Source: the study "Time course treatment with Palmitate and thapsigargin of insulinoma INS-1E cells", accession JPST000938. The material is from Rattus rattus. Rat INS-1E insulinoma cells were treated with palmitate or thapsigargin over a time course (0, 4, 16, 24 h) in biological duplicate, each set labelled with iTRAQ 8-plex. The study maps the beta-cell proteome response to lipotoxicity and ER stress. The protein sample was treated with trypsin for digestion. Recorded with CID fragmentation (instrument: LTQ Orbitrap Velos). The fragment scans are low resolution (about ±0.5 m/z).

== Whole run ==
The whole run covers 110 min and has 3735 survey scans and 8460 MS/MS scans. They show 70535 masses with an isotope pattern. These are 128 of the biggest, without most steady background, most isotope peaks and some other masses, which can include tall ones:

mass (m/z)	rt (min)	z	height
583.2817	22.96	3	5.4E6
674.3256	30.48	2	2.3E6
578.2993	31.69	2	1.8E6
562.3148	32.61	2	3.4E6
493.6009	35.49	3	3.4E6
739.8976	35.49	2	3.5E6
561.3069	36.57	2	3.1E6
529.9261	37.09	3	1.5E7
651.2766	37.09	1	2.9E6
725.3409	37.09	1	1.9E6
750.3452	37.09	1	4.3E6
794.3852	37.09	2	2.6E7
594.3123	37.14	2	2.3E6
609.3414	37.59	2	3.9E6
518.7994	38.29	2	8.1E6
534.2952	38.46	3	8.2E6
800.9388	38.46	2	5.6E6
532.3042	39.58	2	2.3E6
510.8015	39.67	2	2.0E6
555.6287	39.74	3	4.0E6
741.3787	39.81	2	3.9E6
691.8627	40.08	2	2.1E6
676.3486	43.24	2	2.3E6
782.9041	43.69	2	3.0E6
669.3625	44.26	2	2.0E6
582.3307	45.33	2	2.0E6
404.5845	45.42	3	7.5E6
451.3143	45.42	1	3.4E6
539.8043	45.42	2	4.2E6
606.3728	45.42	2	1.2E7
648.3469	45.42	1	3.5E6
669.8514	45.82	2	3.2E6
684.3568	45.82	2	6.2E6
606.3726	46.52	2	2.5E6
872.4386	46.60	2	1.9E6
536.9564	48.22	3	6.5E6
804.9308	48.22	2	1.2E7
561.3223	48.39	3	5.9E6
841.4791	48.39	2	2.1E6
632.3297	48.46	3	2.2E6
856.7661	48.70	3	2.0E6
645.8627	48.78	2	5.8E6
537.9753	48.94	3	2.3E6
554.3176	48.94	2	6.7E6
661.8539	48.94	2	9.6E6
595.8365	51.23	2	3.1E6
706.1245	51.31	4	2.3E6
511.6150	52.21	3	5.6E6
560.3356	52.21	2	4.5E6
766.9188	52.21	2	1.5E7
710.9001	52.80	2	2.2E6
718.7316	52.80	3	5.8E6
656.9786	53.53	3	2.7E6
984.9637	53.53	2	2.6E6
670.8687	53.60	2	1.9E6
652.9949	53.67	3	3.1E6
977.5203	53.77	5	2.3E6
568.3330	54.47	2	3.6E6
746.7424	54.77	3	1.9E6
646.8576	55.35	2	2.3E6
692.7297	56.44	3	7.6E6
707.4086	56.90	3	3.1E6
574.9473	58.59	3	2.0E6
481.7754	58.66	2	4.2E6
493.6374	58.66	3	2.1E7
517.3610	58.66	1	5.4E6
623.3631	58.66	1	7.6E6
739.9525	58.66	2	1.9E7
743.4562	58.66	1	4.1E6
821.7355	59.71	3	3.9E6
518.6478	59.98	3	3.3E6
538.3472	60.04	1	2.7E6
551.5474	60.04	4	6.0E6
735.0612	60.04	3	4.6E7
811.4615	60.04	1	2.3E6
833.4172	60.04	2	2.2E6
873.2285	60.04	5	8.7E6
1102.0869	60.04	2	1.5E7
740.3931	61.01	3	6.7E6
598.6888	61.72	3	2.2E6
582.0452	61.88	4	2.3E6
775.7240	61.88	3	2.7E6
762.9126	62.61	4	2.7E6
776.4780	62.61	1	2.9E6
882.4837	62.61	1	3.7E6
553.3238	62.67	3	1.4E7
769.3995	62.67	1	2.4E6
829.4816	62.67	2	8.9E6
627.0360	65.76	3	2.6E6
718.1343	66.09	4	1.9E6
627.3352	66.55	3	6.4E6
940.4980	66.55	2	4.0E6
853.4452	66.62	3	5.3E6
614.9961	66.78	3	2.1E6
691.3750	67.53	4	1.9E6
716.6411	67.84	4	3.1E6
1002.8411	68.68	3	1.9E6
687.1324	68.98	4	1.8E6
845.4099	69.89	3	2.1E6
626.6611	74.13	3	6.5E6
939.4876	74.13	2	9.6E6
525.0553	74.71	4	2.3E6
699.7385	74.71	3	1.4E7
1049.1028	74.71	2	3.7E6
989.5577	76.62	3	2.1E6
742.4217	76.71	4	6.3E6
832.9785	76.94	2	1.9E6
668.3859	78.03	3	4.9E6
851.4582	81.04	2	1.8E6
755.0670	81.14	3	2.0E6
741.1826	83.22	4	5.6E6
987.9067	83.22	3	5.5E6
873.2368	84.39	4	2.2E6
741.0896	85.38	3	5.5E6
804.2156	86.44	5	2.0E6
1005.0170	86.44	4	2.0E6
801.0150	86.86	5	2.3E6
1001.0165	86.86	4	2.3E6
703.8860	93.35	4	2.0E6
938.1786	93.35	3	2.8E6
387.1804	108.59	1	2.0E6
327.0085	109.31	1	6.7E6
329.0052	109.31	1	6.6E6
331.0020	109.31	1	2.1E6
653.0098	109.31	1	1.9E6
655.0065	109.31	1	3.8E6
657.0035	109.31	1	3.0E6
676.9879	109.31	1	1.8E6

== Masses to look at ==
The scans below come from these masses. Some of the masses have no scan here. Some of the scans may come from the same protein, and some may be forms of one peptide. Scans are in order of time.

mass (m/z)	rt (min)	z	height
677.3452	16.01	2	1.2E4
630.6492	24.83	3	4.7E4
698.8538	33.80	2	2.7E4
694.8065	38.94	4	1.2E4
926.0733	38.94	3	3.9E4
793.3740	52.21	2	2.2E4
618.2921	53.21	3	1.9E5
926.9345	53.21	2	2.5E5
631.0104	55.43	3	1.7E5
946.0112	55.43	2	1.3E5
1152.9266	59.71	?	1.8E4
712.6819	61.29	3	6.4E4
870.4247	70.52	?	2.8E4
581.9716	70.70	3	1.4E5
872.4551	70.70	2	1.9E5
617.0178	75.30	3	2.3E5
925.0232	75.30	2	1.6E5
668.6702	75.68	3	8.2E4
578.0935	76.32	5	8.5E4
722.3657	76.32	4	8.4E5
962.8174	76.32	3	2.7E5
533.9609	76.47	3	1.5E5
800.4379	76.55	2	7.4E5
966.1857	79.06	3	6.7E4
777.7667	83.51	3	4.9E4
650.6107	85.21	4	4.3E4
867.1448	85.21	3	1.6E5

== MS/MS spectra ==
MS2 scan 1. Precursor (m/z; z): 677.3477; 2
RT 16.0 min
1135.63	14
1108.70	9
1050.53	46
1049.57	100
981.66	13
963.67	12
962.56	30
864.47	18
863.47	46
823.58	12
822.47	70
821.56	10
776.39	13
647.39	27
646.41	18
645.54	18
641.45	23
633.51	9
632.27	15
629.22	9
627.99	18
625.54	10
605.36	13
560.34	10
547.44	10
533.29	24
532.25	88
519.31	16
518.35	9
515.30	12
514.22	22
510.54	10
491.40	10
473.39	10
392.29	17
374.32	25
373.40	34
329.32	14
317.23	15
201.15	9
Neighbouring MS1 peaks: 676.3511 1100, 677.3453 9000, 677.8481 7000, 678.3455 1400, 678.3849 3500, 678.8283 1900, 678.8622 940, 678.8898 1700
Peptide matches: {"(itraq8)-SVSEDQSAAR": "very high"}
Source protein: Armadillo repeat containing, X-linked 4 (Armcx4, A0A8I5ZMH4, Rattus norvegicus)
Peak annotations:
  317.23 y3
  532.25 y5
  647.39 y6
  776.39 y7
  863.47 y8
  962.56 y9
  392.29 b1
  491.40 b2
  822.47 b5
  1108.70 b8
  473.39 b2-H2O
  560.34 b3-H2O
  533.29 y5 isotope
  823.58 b5 isotope
  864.47 y8 isotope
  963.67 y9 isotope

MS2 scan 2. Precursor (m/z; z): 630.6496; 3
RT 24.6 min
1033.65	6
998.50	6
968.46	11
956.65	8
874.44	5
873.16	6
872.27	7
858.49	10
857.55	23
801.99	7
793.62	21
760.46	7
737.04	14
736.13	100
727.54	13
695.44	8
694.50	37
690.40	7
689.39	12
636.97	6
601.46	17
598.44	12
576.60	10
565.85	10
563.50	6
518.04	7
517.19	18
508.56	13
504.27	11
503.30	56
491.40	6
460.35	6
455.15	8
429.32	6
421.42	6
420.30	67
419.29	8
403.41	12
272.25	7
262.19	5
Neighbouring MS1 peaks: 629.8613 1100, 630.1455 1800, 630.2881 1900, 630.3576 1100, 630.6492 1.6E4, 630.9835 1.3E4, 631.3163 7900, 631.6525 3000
Peptide matches: {"(itraq8)-DNRDNNPAADTNLR": "very high"}
Source protein: HEAT repeat containing 5A (Heatr5a, A0ABK0LG41, Rattus norvegicus)
Peak annotations:
  503.30 y4
  689.39 y6
  760.46 y7
  857.55 y8
  429.32 y8++
  736.13 y13++
  420.30 b1
  403.41 b4++
  460.35 b5++
  1033.65 b6
  565.85 b7++
  636.97 b9++
  694.50 b10++
  801.99 b12++
  517.19 b6++ or b2-NH3
  421.42 b1 isotope
  504.27 y4 isotope

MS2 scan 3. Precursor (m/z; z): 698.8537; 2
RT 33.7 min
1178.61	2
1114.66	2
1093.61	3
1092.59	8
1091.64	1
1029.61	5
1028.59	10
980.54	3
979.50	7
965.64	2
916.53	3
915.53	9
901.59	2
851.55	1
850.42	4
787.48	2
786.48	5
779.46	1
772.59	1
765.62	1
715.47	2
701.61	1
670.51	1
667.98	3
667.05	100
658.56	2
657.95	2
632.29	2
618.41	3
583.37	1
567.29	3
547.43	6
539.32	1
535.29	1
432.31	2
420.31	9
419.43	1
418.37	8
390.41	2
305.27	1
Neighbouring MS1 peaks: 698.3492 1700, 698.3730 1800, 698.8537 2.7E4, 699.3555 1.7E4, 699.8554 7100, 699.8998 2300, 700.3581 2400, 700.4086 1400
Peptide matches: {"(itraq8)-IEAM(ox)AEQER": "high"}
Source protein: Nuclear pore complex protein Nup133 (Nup133, D3Z8B2, Rattus norvegicus)
Peak annotations:
  432.31 y3
  632.29 y5
  850.42 y7
  979.50 y8
  418.37 b1
  547.43 b2
  618.41 b3
  1093.61 b7
  419.43 b1 isotope
  851.55 y7 isotope
  980.54 y8 isotope

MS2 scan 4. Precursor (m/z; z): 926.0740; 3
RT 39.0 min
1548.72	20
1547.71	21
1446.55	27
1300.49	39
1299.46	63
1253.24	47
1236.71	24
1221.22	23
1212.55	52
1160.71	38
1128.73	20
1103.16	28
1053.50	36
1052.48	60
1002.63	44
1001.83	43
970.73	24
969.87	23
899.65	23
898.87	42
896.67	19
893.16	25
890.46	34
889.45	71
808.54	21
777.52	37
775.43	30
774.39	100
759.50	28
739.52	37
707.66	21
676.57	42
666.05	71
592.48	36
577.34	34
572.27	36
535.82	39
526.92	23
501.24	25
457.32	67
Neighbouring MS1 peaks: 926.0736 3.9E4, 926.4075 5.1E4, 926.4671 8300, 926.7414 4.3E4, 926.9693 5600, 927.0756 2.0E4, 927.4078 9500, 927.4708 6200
Peptide matches: {"(itraq8)-GSQVTHSSLEM(ox)SC(cam)YDSDDANPR": "very high"}
Source protein: Neuron navigator 1 (Nav1, D4A5I4, Rattus norvegicus)
Peak annotations:
  457.32 y4
  572.27 y5
  774.39 y7
  889.45 y8
  1052.48 y9
  526.92 y9++
  1212.55 y10
  1299.46 y11
  1446.55 y12
  577.34 b3
  676.57 b4
  777.52 b5
  501.24 b7++
  666.05 b10++
  739.52 b11++
  1001.83 b15++
  1103.16 b17++
  1160.71 b18++
  1253.24 b20++
  759.50 b5-H2O
  896.67 b6-H2O
  775.43 y7 isotope
  890.46 y8 isotope
  1053.50 y9 isotope
  1300.49 y11 isotope

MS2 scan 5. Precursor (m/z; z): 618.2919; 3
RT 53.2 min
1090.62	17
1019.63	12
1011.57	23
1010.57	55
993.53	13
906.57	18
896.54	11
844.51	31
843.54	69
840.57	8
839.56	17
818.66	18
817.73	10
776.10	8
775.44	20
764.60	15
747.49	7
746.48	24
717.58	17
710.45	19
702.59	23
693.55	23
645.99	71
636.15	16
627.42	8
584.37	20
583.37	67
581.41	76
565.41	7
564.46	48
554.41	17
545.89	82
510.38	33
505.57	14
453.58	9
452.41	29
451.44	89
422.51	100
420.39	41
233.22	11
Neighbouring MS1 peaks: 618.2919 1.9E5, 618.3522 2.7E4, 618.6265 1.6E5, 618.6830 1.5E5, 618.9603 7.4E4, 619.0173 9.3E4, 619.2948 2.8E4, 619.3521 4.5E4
Peptide matches: {"(itraq8)-FEEEGNPYYSSAR": "very high"}
Source protein: Methylcrotonoyl-CoA carboxylase beta chain, mitochondrial (Mccc2, Q5XIT9, Rattus norvegicus)
Peak annotations:
  420.39 y4
  583.37 y5
  746.48 y6
  843.54 y7
  422.51 y7++
  581.41 b2
  710.45 b3
  839.56 b4
  896.54 b5
  1010.57 b6
  554.41 b7++
  636.15 b8++
  717.58 b9++
  993.53 b6-NH3
  1090.62 b7-NH3
  584.37 y5 isotope
  747.49 y6 isotope
  840.57 b4 isotope
  844.51 y7 isotope
  1011.57 b6 isotope

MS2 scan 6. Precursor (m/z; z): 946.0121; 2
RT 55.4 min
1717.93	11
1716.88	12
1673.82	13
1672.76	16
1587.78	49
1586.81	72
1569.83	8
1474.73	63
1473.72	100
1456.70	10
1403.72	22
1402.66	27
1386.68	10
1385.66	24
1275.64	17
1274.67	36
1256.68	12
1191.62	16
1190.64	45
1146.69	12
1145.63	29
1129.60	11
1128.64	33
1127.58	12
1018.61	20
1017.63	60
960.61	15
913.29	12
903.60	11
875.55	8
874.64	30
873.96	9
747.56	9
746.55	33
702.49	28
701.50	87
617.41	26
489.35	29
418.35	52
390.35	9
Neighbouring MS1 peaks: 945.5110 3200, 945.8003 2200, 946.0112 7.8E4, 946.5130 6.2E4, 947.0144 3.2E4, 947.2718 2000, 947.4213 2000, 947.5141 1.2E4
Peptide matches: {"(itraq8)-LAQEQGGSDNSLLVR": "very high"}
Source protein: Vacuolar protein sorting-associated protein 51 homolog (Vps51, A6HZC7, Rattus norvegicus)
Peak annotations:
  701.50 y6
  960.61 y9
  1017.63 y10
  1145.63 y11
  1274.67 y12
  1402.66 y13
  1473.72 y14
  418.35 b1
  489.35 b2
  617.41 b3
  746.55 b4
  874.64 b5
  1190.64 b9
  1716.88 b14
  1127.58 y11-H2O
  1128.64 y11-NH3
  1256.68 y12-H2O
  1385.66 y13-NH3
  1456.70 y14-NH3
  390.35 a1
  903.60 y8 or a6
  702.49 y6 isotope
  747.56 b4 isotope
  875.55 b5 isotope
  1018.61 y10 isotope
  1129.60 y11-NH3 isotope
  1146.69 y11 isotope
  1191.62 b9 isotope
  1275.64 y12 isotope
  1386.68 y13-NH3 isotope
  1403.72 y13 isotope
  1474.73 y14 isotope
  1717.93 b14 isotope

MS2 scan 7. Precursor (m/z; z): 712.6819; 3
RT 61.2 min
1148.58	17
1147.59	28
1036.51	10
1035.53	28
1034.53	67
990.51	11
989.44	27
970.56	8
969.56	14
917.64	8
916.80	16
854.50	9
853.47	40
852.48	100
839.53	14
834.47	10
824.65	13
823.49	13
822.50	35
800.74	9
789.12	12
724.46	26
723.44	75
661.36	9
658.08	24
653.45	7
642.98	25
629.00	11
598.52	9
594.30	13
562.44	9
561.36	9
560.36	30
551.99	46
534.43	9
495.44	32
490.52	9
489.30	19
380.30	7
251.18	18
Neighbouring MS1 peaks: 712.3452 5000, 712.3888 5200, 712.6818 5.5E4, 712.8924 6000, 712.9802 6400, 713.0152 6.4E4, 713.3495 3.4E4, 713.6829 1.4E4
Peptide matches: {"(itraq8)-C(cam)EDLPDLHEYASINR": "very high"}
Source protein: Enhancer of polycomb homolog (Epc1, A0A8I6GEL3, Rattus norvegicus)
Peak annotations:
  489.30 y4
  560.36 y5
  723.44 y6
  852.48 y7
  989.44 y8
  495.44 y8++
  551.99 y9++
  658.08 y11++
  594.30 b2
  822.50 b4
  1034.53 b6
  1147.59 b7
  642.98 b8++
  789.12 b10++
  834.47 y7-H2O
  561.36 y5 isotope
  724.46 y6 isotope
  823.49 b4 isotope
  853.47 y7 isotope
  990.51 y8 isotope
  1035.53 b6 isotope
  1148.58 b7 isotope

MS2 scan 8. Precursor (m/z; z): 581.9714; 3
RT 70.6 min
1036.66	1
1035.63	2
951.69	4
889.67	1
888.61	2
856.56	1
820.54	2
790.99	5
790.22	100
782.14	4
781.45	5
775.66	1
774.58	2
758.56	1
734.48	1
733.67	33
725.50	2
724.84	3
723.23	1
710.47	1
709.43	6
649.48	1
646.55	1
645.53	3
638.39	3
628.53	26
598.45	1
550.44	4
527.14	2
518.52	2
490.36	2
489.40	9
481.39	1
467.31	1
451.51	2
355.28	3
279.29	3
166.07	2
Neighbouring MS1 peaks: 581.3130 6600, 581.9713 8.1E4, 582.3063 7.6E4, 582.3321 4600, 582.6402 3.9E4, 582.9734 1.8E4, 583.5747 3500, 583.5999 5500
Peptide matches: {"(itraq8)-DM(ox)AAFNERPIIF": "very high"}
Source protein: NADP-dependent malic enzyme (Me1, P13697, Rattus norvegicus)
Peak annotations:
  166.07 y1
  279.29 y2
  489.40 y4
  645.53 y5
  774.58 y6
  888.61 y7
  1035.63 y8
  518.52 y8++
  638.39 b3
  709.43 b4
  355.28 b4++
  550.44 b7++
  628.53 b8++
  733.67 b10++
  790.22 b11++
  490.36 y4 isotope
  646.55 y5 isotope
  710.47 b4 isotope
  889.67 y7 isotope
  1036.66 y8 isotope

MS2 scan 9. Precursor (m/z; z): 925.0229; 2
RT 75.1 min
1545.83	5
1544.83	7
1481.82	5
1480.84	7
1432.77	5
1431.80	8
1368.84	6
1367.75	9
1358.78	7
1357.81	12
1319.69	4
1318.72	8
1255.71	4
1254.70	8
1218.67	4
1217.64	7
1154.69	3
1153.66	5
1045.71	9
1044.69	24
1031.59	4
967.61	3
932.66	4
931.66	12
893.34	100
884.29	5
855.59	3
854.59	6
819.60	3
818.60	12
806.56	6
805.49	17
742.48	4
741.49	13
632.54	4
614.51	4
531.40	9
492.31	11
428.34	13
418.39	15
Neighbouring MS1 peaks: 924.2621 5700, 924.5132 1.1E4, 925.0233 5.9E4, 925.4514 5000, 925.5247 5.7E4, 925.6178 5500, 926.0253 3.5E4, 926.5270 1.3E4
Peptide matches: {"(itraq8)-LLTGELLPTDGM(ox)IR": "very high"}
Source protein: ATP binding cassette subfamily F member 2 (Abcf2, A0A096MIV5, Rattus norvegicus)
Peak annotations:
  492.31 y4
  805.49 y7
  1031.59 y9
  1217.64 y11
  1318.72 y12
  1431.80 y13
  418.39 b1
  531.40 b2
  632.54 b3
  818.60 b5
  931.66 b6
  1044.69 b7
  1357.81 b10
  614.51 b3-H2O
  1544.83 b12-NH3
  806.56 y7 isotope
  819.60 b5 isotope
  932.66 b6 isotope
  1045.71 b7 isotope
  1218.67 y11 isotope
  1319.69 y12 isotope
  1358.78 b10 isotope
  1432.77 y13 isotope
  1545.83 b12-NH3 isotope

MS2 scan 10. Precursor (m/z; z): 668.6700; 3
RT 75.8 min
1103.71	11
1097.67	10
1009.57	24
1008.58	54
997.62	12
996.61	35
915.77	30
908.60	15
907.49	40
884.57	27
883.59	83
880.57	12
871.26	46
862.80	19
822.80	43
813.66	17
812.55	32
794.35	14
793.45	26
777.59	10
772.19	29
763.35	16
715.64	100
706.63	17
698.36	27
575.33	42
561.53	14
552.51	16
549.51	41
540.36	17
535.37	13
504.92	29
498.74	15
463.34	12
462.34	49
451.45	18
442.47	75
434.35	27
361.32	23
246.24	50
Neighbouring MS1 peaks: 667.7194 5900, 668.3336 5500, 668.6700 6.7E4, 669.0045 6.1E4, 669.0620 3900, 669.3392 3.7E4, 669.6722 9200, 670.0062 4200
Peptide matches: none found

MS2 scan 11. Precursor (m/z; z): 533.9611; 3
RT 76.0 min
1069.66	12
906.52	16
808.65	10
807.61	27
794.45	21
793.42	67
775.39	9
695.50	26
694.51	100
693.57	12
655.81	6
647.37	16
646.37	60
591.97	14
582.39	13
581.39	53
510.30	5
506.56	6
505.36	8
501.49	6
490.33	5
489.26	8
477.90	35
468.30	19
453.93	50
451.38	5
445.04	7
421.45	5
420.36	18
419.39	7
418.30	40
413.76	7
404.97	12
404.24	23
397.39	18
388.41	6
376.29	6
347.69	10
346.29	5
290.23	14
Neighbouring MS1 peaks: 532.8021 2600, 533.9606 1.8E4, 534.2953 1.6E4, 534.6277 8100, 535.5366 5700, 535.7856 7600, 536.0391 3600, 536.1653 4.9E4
Peptide matches: {"(itraq8)-YLLLM(ox)DLQDR": "very high"}
Source protein: NADP-dependent malic enzyme (Me1, P13697, Rattus norvegicus)
Peak annotations:
  290.23 y2
  418.30 y3
  646.37 y5
  793.42 y6
  397.39 y6++
  906.52 y7
  453.93 y7++
  510.30 y8++
  468.30 b1
  581.39 b2
  694.51 b3
  807.61 b4
  477.90 b5++
  1069.66 b6
  591.97 b7++
  655.81 b8++
  775.39 y6-H2O
  388.41 y6-H2O++
  501.49 y8-H2O++
  419.39 y3 isotope
  582.39 b2 isotope
  647.37 y5 isotope
  695.50 b3 isotope
  794.45 y6 isotope
  808.65 b4 isotope

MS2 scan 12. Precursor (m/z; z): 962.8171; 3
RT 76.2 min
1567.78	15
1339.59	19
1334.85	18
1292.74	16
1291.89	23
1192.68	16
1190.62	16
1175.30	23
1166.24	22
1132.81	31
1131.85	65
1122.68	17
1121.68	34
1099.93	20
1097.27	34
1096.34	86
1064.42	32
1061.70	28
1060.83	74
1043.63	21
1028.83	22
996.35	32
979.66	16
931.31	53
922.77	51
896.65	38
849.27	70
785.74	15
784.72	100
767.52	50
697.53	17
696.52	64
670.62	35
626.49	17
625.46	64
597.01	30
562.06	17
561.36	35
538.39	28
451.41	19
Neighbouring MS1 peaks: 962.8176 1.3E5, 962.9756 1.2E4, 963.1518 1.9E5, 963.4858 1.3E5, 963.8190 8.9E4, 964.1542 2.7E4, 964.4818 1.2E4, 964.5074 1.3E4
Peptide matches: {"(itraq8)-VRGPEYDAFLDEFM(ox)EAASSK(itraq8)": "very high"}
Source protein: NADP-dependent malic enzyme (Me1, P13697, Rattus norvegicus)
Peak annotations:
  451.41 y1
  538.39 y2
  625.46 y3
  696.52 y4
  767.52 y5
  896.65 y6
  1043.63 y7
  1190.62 y8
  1121.68 b7
  561.36 b7++
  1192.68 b8
  597.01 b8++
  670.62 b9++
  1567.78 b11
  784.72 b11++
  849.27 b12++
  922.77 b13++
  996.35 b14++
  1060.83 b15++
  1096.34 b16++
  1131.85 b17++
  1175.30 b18++
  1166.24 b18-H2O++
  626.49 y3 isotope
  1122.68 b7 isotope

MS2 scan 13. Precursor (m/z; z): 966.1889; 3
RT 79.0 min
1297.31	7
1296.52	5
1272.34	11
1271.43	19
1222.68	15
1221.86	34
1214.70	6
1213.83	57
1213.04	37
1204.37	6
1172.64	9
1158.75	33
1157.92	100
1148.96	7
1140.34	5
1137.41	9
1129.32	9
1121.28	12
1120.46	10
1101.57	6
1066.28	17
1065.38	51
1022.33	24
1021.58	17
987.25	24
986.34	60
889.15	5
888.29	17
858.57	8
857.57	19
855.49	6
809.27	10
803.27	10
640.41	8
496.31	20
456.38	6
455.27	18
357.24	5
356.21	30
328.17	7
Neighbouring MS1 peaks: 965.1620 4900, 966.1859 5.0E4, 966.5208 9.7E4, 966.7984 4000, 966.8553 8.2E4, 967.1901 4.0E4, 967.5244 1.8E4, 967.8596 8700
Peptide matches: {"(ac)-AELVQGQSAPVGLK(itraq8)AEDFVDALHR": "very high"}
Source protein: Far upstream element binding protein 3 (Fubp3, G3V829, Rattus norvegicus)
Peak annotations:
  496.31 y4
  857.57 y7
  1101.57 y9
  1172.64 y10
  803.27 y11++
  888.29 y13++
  986.34 y15++
  1021.58 y16++
  1065.38 y17++
  1129.32 y18++
  1157.92 y19++
  1221.86 y20++
  1271.43 y21++
  356.21 b3
  455.27 b4
  640.41 b6
  855.49 b8
  328.17 a3
  357.24 b3 isotope
  456.38 b4 isotope
  858.57 y7 isotope

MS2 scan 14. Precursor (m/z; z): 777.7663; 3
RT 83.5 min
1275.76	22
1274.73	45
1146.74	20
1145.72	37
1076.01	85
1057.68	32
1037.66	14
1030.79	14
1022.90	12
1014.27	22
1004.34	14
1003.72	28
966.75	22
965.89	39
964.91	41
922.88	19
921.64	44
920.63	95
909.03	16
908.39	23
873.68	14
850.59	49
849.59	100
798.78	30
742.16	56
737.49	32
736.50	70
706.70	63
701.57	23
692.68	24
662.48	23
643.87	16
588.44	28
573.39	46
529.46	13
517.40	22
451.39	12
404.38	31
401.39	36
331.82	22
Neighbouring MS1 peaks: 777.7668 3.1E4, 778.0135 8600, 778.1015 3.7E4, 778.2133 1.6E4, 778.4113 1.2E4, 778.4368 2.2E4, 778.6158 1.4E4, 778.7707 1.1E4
Peptide matches: {"(itraq8)-VLALSLEDEHALYGDIIR": "very high"}
Source protein: UDP-GalNAc:beta-1,3-N-acetylgalactosaminyltransferase 1 (B3galnt1, Q6AY39, Rattus norvegicus)
Peak annotations:
  401.39 y3
  573.39 y5
  736.50 y6
  849.59 y7
  920.63 y8
  1057.68 y9
  529.46 y9++
  964.91 y17++
  404.38 b1
  517.40 b2
  588.44 b3
  701.57 b4
  451.39 b6++
  1030.79 b7
  1145.72 b8
  1274.73 b9
  706.70 b10++
  742.16 b11++
  798.78 b12++
  1022.90 b16++
  873.68 a6
  908.39 y16++ or b14++
  737.49 y6 isotope
  850.59 y7 isotope
  921.64 y8 isotope
  1146.74 b8 isotope
  1275.76 b9 isotope

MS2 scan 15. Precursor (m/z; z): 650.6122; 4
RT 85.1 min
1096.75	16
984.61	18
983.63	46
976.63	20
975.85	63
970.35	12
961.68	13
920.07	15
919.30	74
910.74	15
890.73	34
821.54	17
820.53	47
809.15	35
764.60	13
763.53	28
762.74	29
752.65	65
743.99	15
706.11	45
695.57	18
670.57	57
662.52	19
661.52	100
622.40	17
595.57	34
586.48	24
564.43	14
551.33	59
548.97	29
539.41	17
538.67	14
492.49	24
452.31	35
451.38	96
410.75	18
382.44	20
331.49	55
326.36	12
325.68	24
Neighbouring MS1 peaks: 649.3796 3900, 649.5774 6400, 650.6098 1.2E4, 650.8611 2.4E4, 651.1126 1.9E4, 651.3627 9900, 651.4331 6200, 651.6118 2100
Peptide matches: {"(itraq8)-M(ox)VVLGYINEAIDEGNPLK(itraq8)": "very high"}
Source protein: IQ motif containing GTPase activating protein 2 (Iqgap2, A0A8I6AM38, Rattus norvegicus)
Peak annotations:
  451.38 y1
  564.43 y2
  661.52 y3
  331.49 y3++
  961.68 y6
  595.57 y8++
  695.57 y10++
  752.65 y11++
  809.15 y12++
  890.73 y13++
  919.30 y14++
  975.85 y15++
  551.33 b2
  382.44 b4++
  820.53 b5
  410.75 b5++
  983.63 b6
  492.49 b6++
  1096.75 b7
  548.97 b7++
  670.57 b9++
  706.11 b10++
  762.74 b11++
  970.35 b15++
  622.40 a3
  662.52 y3 isotope
  821.54 b5 isotope
  984.61 b6 isotope

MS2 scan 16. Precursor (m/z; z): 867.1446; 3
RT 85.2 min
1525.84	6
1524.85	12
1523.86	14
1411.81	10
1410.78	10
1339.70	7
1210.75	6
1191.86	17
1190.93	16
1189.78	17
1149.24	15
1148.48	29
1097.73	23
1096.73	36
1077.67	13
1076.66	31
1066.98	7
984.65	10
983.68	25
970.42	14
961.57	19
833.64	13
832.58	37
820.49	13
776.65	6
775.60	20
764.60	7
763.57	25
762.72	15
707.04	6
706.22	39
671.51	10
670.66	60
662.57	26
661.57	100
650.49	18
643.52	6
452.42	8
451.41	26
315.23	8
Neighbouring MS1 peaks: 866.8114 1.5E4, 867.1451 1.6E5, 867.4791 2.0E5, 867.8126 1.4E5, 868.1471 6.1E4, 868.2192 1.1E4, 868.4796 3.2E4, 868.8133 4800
The same neutral mass as scan 15, at another charge and at about the same time. The peaks in common include that scan's b7, b9++, b10++, b11++, b15++, y1, y3 and y6.
Peptide matches: {"(itraq8)-M(ox)VVLGYINEAIDEGNPLK(itraq8)": "very high"}
Source protein: IQ motif containing GTPase activating protein 2 (Iqgap2, A0A8I6AM38, Rattus norvegicus)
Peak annotations:
  451.41 y1
  661.57 y3
  775.60 y4
  832.58 y5
  961.57 y6
  1076.66 y7
  1189.78 y8
  650.49 b3
  763.57 b4
  983.68 b6
  1096.73 b7
  1210.75 b8
  1339.70 b9
  670.66 b9++
  1410.78 b10
  706.22 b10++
  1523.86 b11
  762.72 b11++
  970.42 b15++
  643.52 y3-H2O
  662.57 y3 isotope
  764.60 b4 isotope
  776.65 y4 isotope
  833.64 y5 isotope
  984.65 b6 isotope
  1077.67 y7 isotope
  1097.73 b7 isotope
  1411.81 b10 isotope
  1524.85 b11 isotope

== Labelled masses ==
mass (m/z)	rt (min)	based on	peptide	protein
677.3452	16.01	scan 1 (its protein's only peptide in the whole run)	(itraq8)-SVSEDQSAAR	Armcx4 (rests on one peptide)
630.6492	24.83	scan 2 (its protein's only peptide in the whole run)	(itraq8)-DNRDNNPAADTNLR	Heatr5a (rests on one peptide)
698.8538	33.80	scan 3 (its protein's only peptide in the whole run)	(itraq8)-IEAM(ox)AEQER	Nup133 (rests on one peptide)
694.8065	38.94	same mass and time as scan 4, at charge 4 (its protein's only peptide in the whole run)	(itraq8)-GSQVTHSSLEM(ox)SC(cam)YDSDDANPR	Nav1 (rests on one peptide)
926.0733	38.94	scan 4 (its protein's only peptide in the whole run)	(itraq8)-GSQVTHSSLEM(ox)SC(cam)YDSDDANPR	Nav1 (rests on one peptide)
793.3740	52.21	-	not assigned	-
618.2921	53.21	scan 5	(itraq8)-FEEEGNPYYSSAR	Mccc2
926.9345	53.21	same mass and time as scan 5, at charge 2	(itraq8)-FEEEGNPYYSSAR	Mccc2
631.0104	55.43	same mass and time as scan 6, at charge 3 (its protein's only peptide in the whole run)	(itraq8)-LAQEQGGSDNSLLVR	Vps51 (rests on one peptide)
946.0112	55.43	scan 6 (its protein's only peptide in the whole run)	(itraq8)-LAQEQGGSDNSLLVR	Vps51 (rests on one peptide)
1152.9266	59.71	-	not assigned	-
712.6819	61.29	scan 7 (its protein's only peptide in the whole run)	(itraq8)-C(cam)EDLPDLHEYASINR	Epc1 (rests on one peptide)
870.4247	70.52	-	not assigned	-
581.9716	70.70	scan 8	(itraq8)-DM(ox)AAFNERPIIF	Me1
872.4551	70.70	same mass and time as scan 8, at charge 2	(itraq8)-DM(ox)AAFNERPIIF	Me1
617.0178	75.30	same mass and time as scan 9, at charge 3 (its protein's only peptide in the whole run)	(itraq8)-LLTGELLPTDGM(ox)IR	Abcf2 (rests on one peptide)
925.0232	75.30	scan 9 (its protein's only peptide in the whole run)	(itraq8)-LLTGELLPTDGM(ox)IR	Abcf2 (rests on one peptide)
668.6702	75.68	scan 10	not assigned	-
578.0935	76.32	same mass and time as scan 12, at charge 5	(itraq8)-VRGPEYDAFLDEFM(ox)EAASSK(itraq8)	Me1
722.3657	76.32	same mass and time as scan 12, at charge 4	(itraq8)-VRGPEYDAFLDEFM(ox)EAASSK(itraq8)	Me1
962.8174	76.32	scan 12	(itraq8)-VRGPEYDAFLDEFM(ox)EAASSK(itraq8)	Me1
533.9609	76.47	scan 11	(itraq8)-YLLLM(ox)DLQDR	Me1
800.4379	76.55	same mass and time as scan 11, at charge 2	(itraq8)-YLLLM(ox)DLQDR	Me1
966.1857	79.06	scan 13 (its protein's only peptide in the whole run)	(ac)-AELVQGQSAPVGLK(itraq8)AEDFVDALHR	Fubp3 (rests on one peptide)
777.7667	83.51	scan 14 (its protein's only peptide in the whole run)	(itraq8)-VLALSLEDEHALYGDIIR	B3galnt1 (rests on one peptide)
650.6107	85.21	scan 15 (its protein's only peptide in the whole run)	(itraq8)-M(ox)VVLGYINEAIDEGNPLK(itraq8)	Iqgap2 (rests on one peptide)
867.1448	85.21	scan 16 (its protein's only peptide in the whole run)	(itraq8)-M(ox)VVLGYINEAIDEGNPLK(itraq8)	Iqgap2 (rests on one peptide)

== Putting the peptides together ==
- Scans 8, 11 and 12: 3 peptides of NADP-dependent malic enzyme (Me1, P13697, Rattus norvegicus). These scans cover residues 72-81, 216-235 and 393-404 of its 572 residues.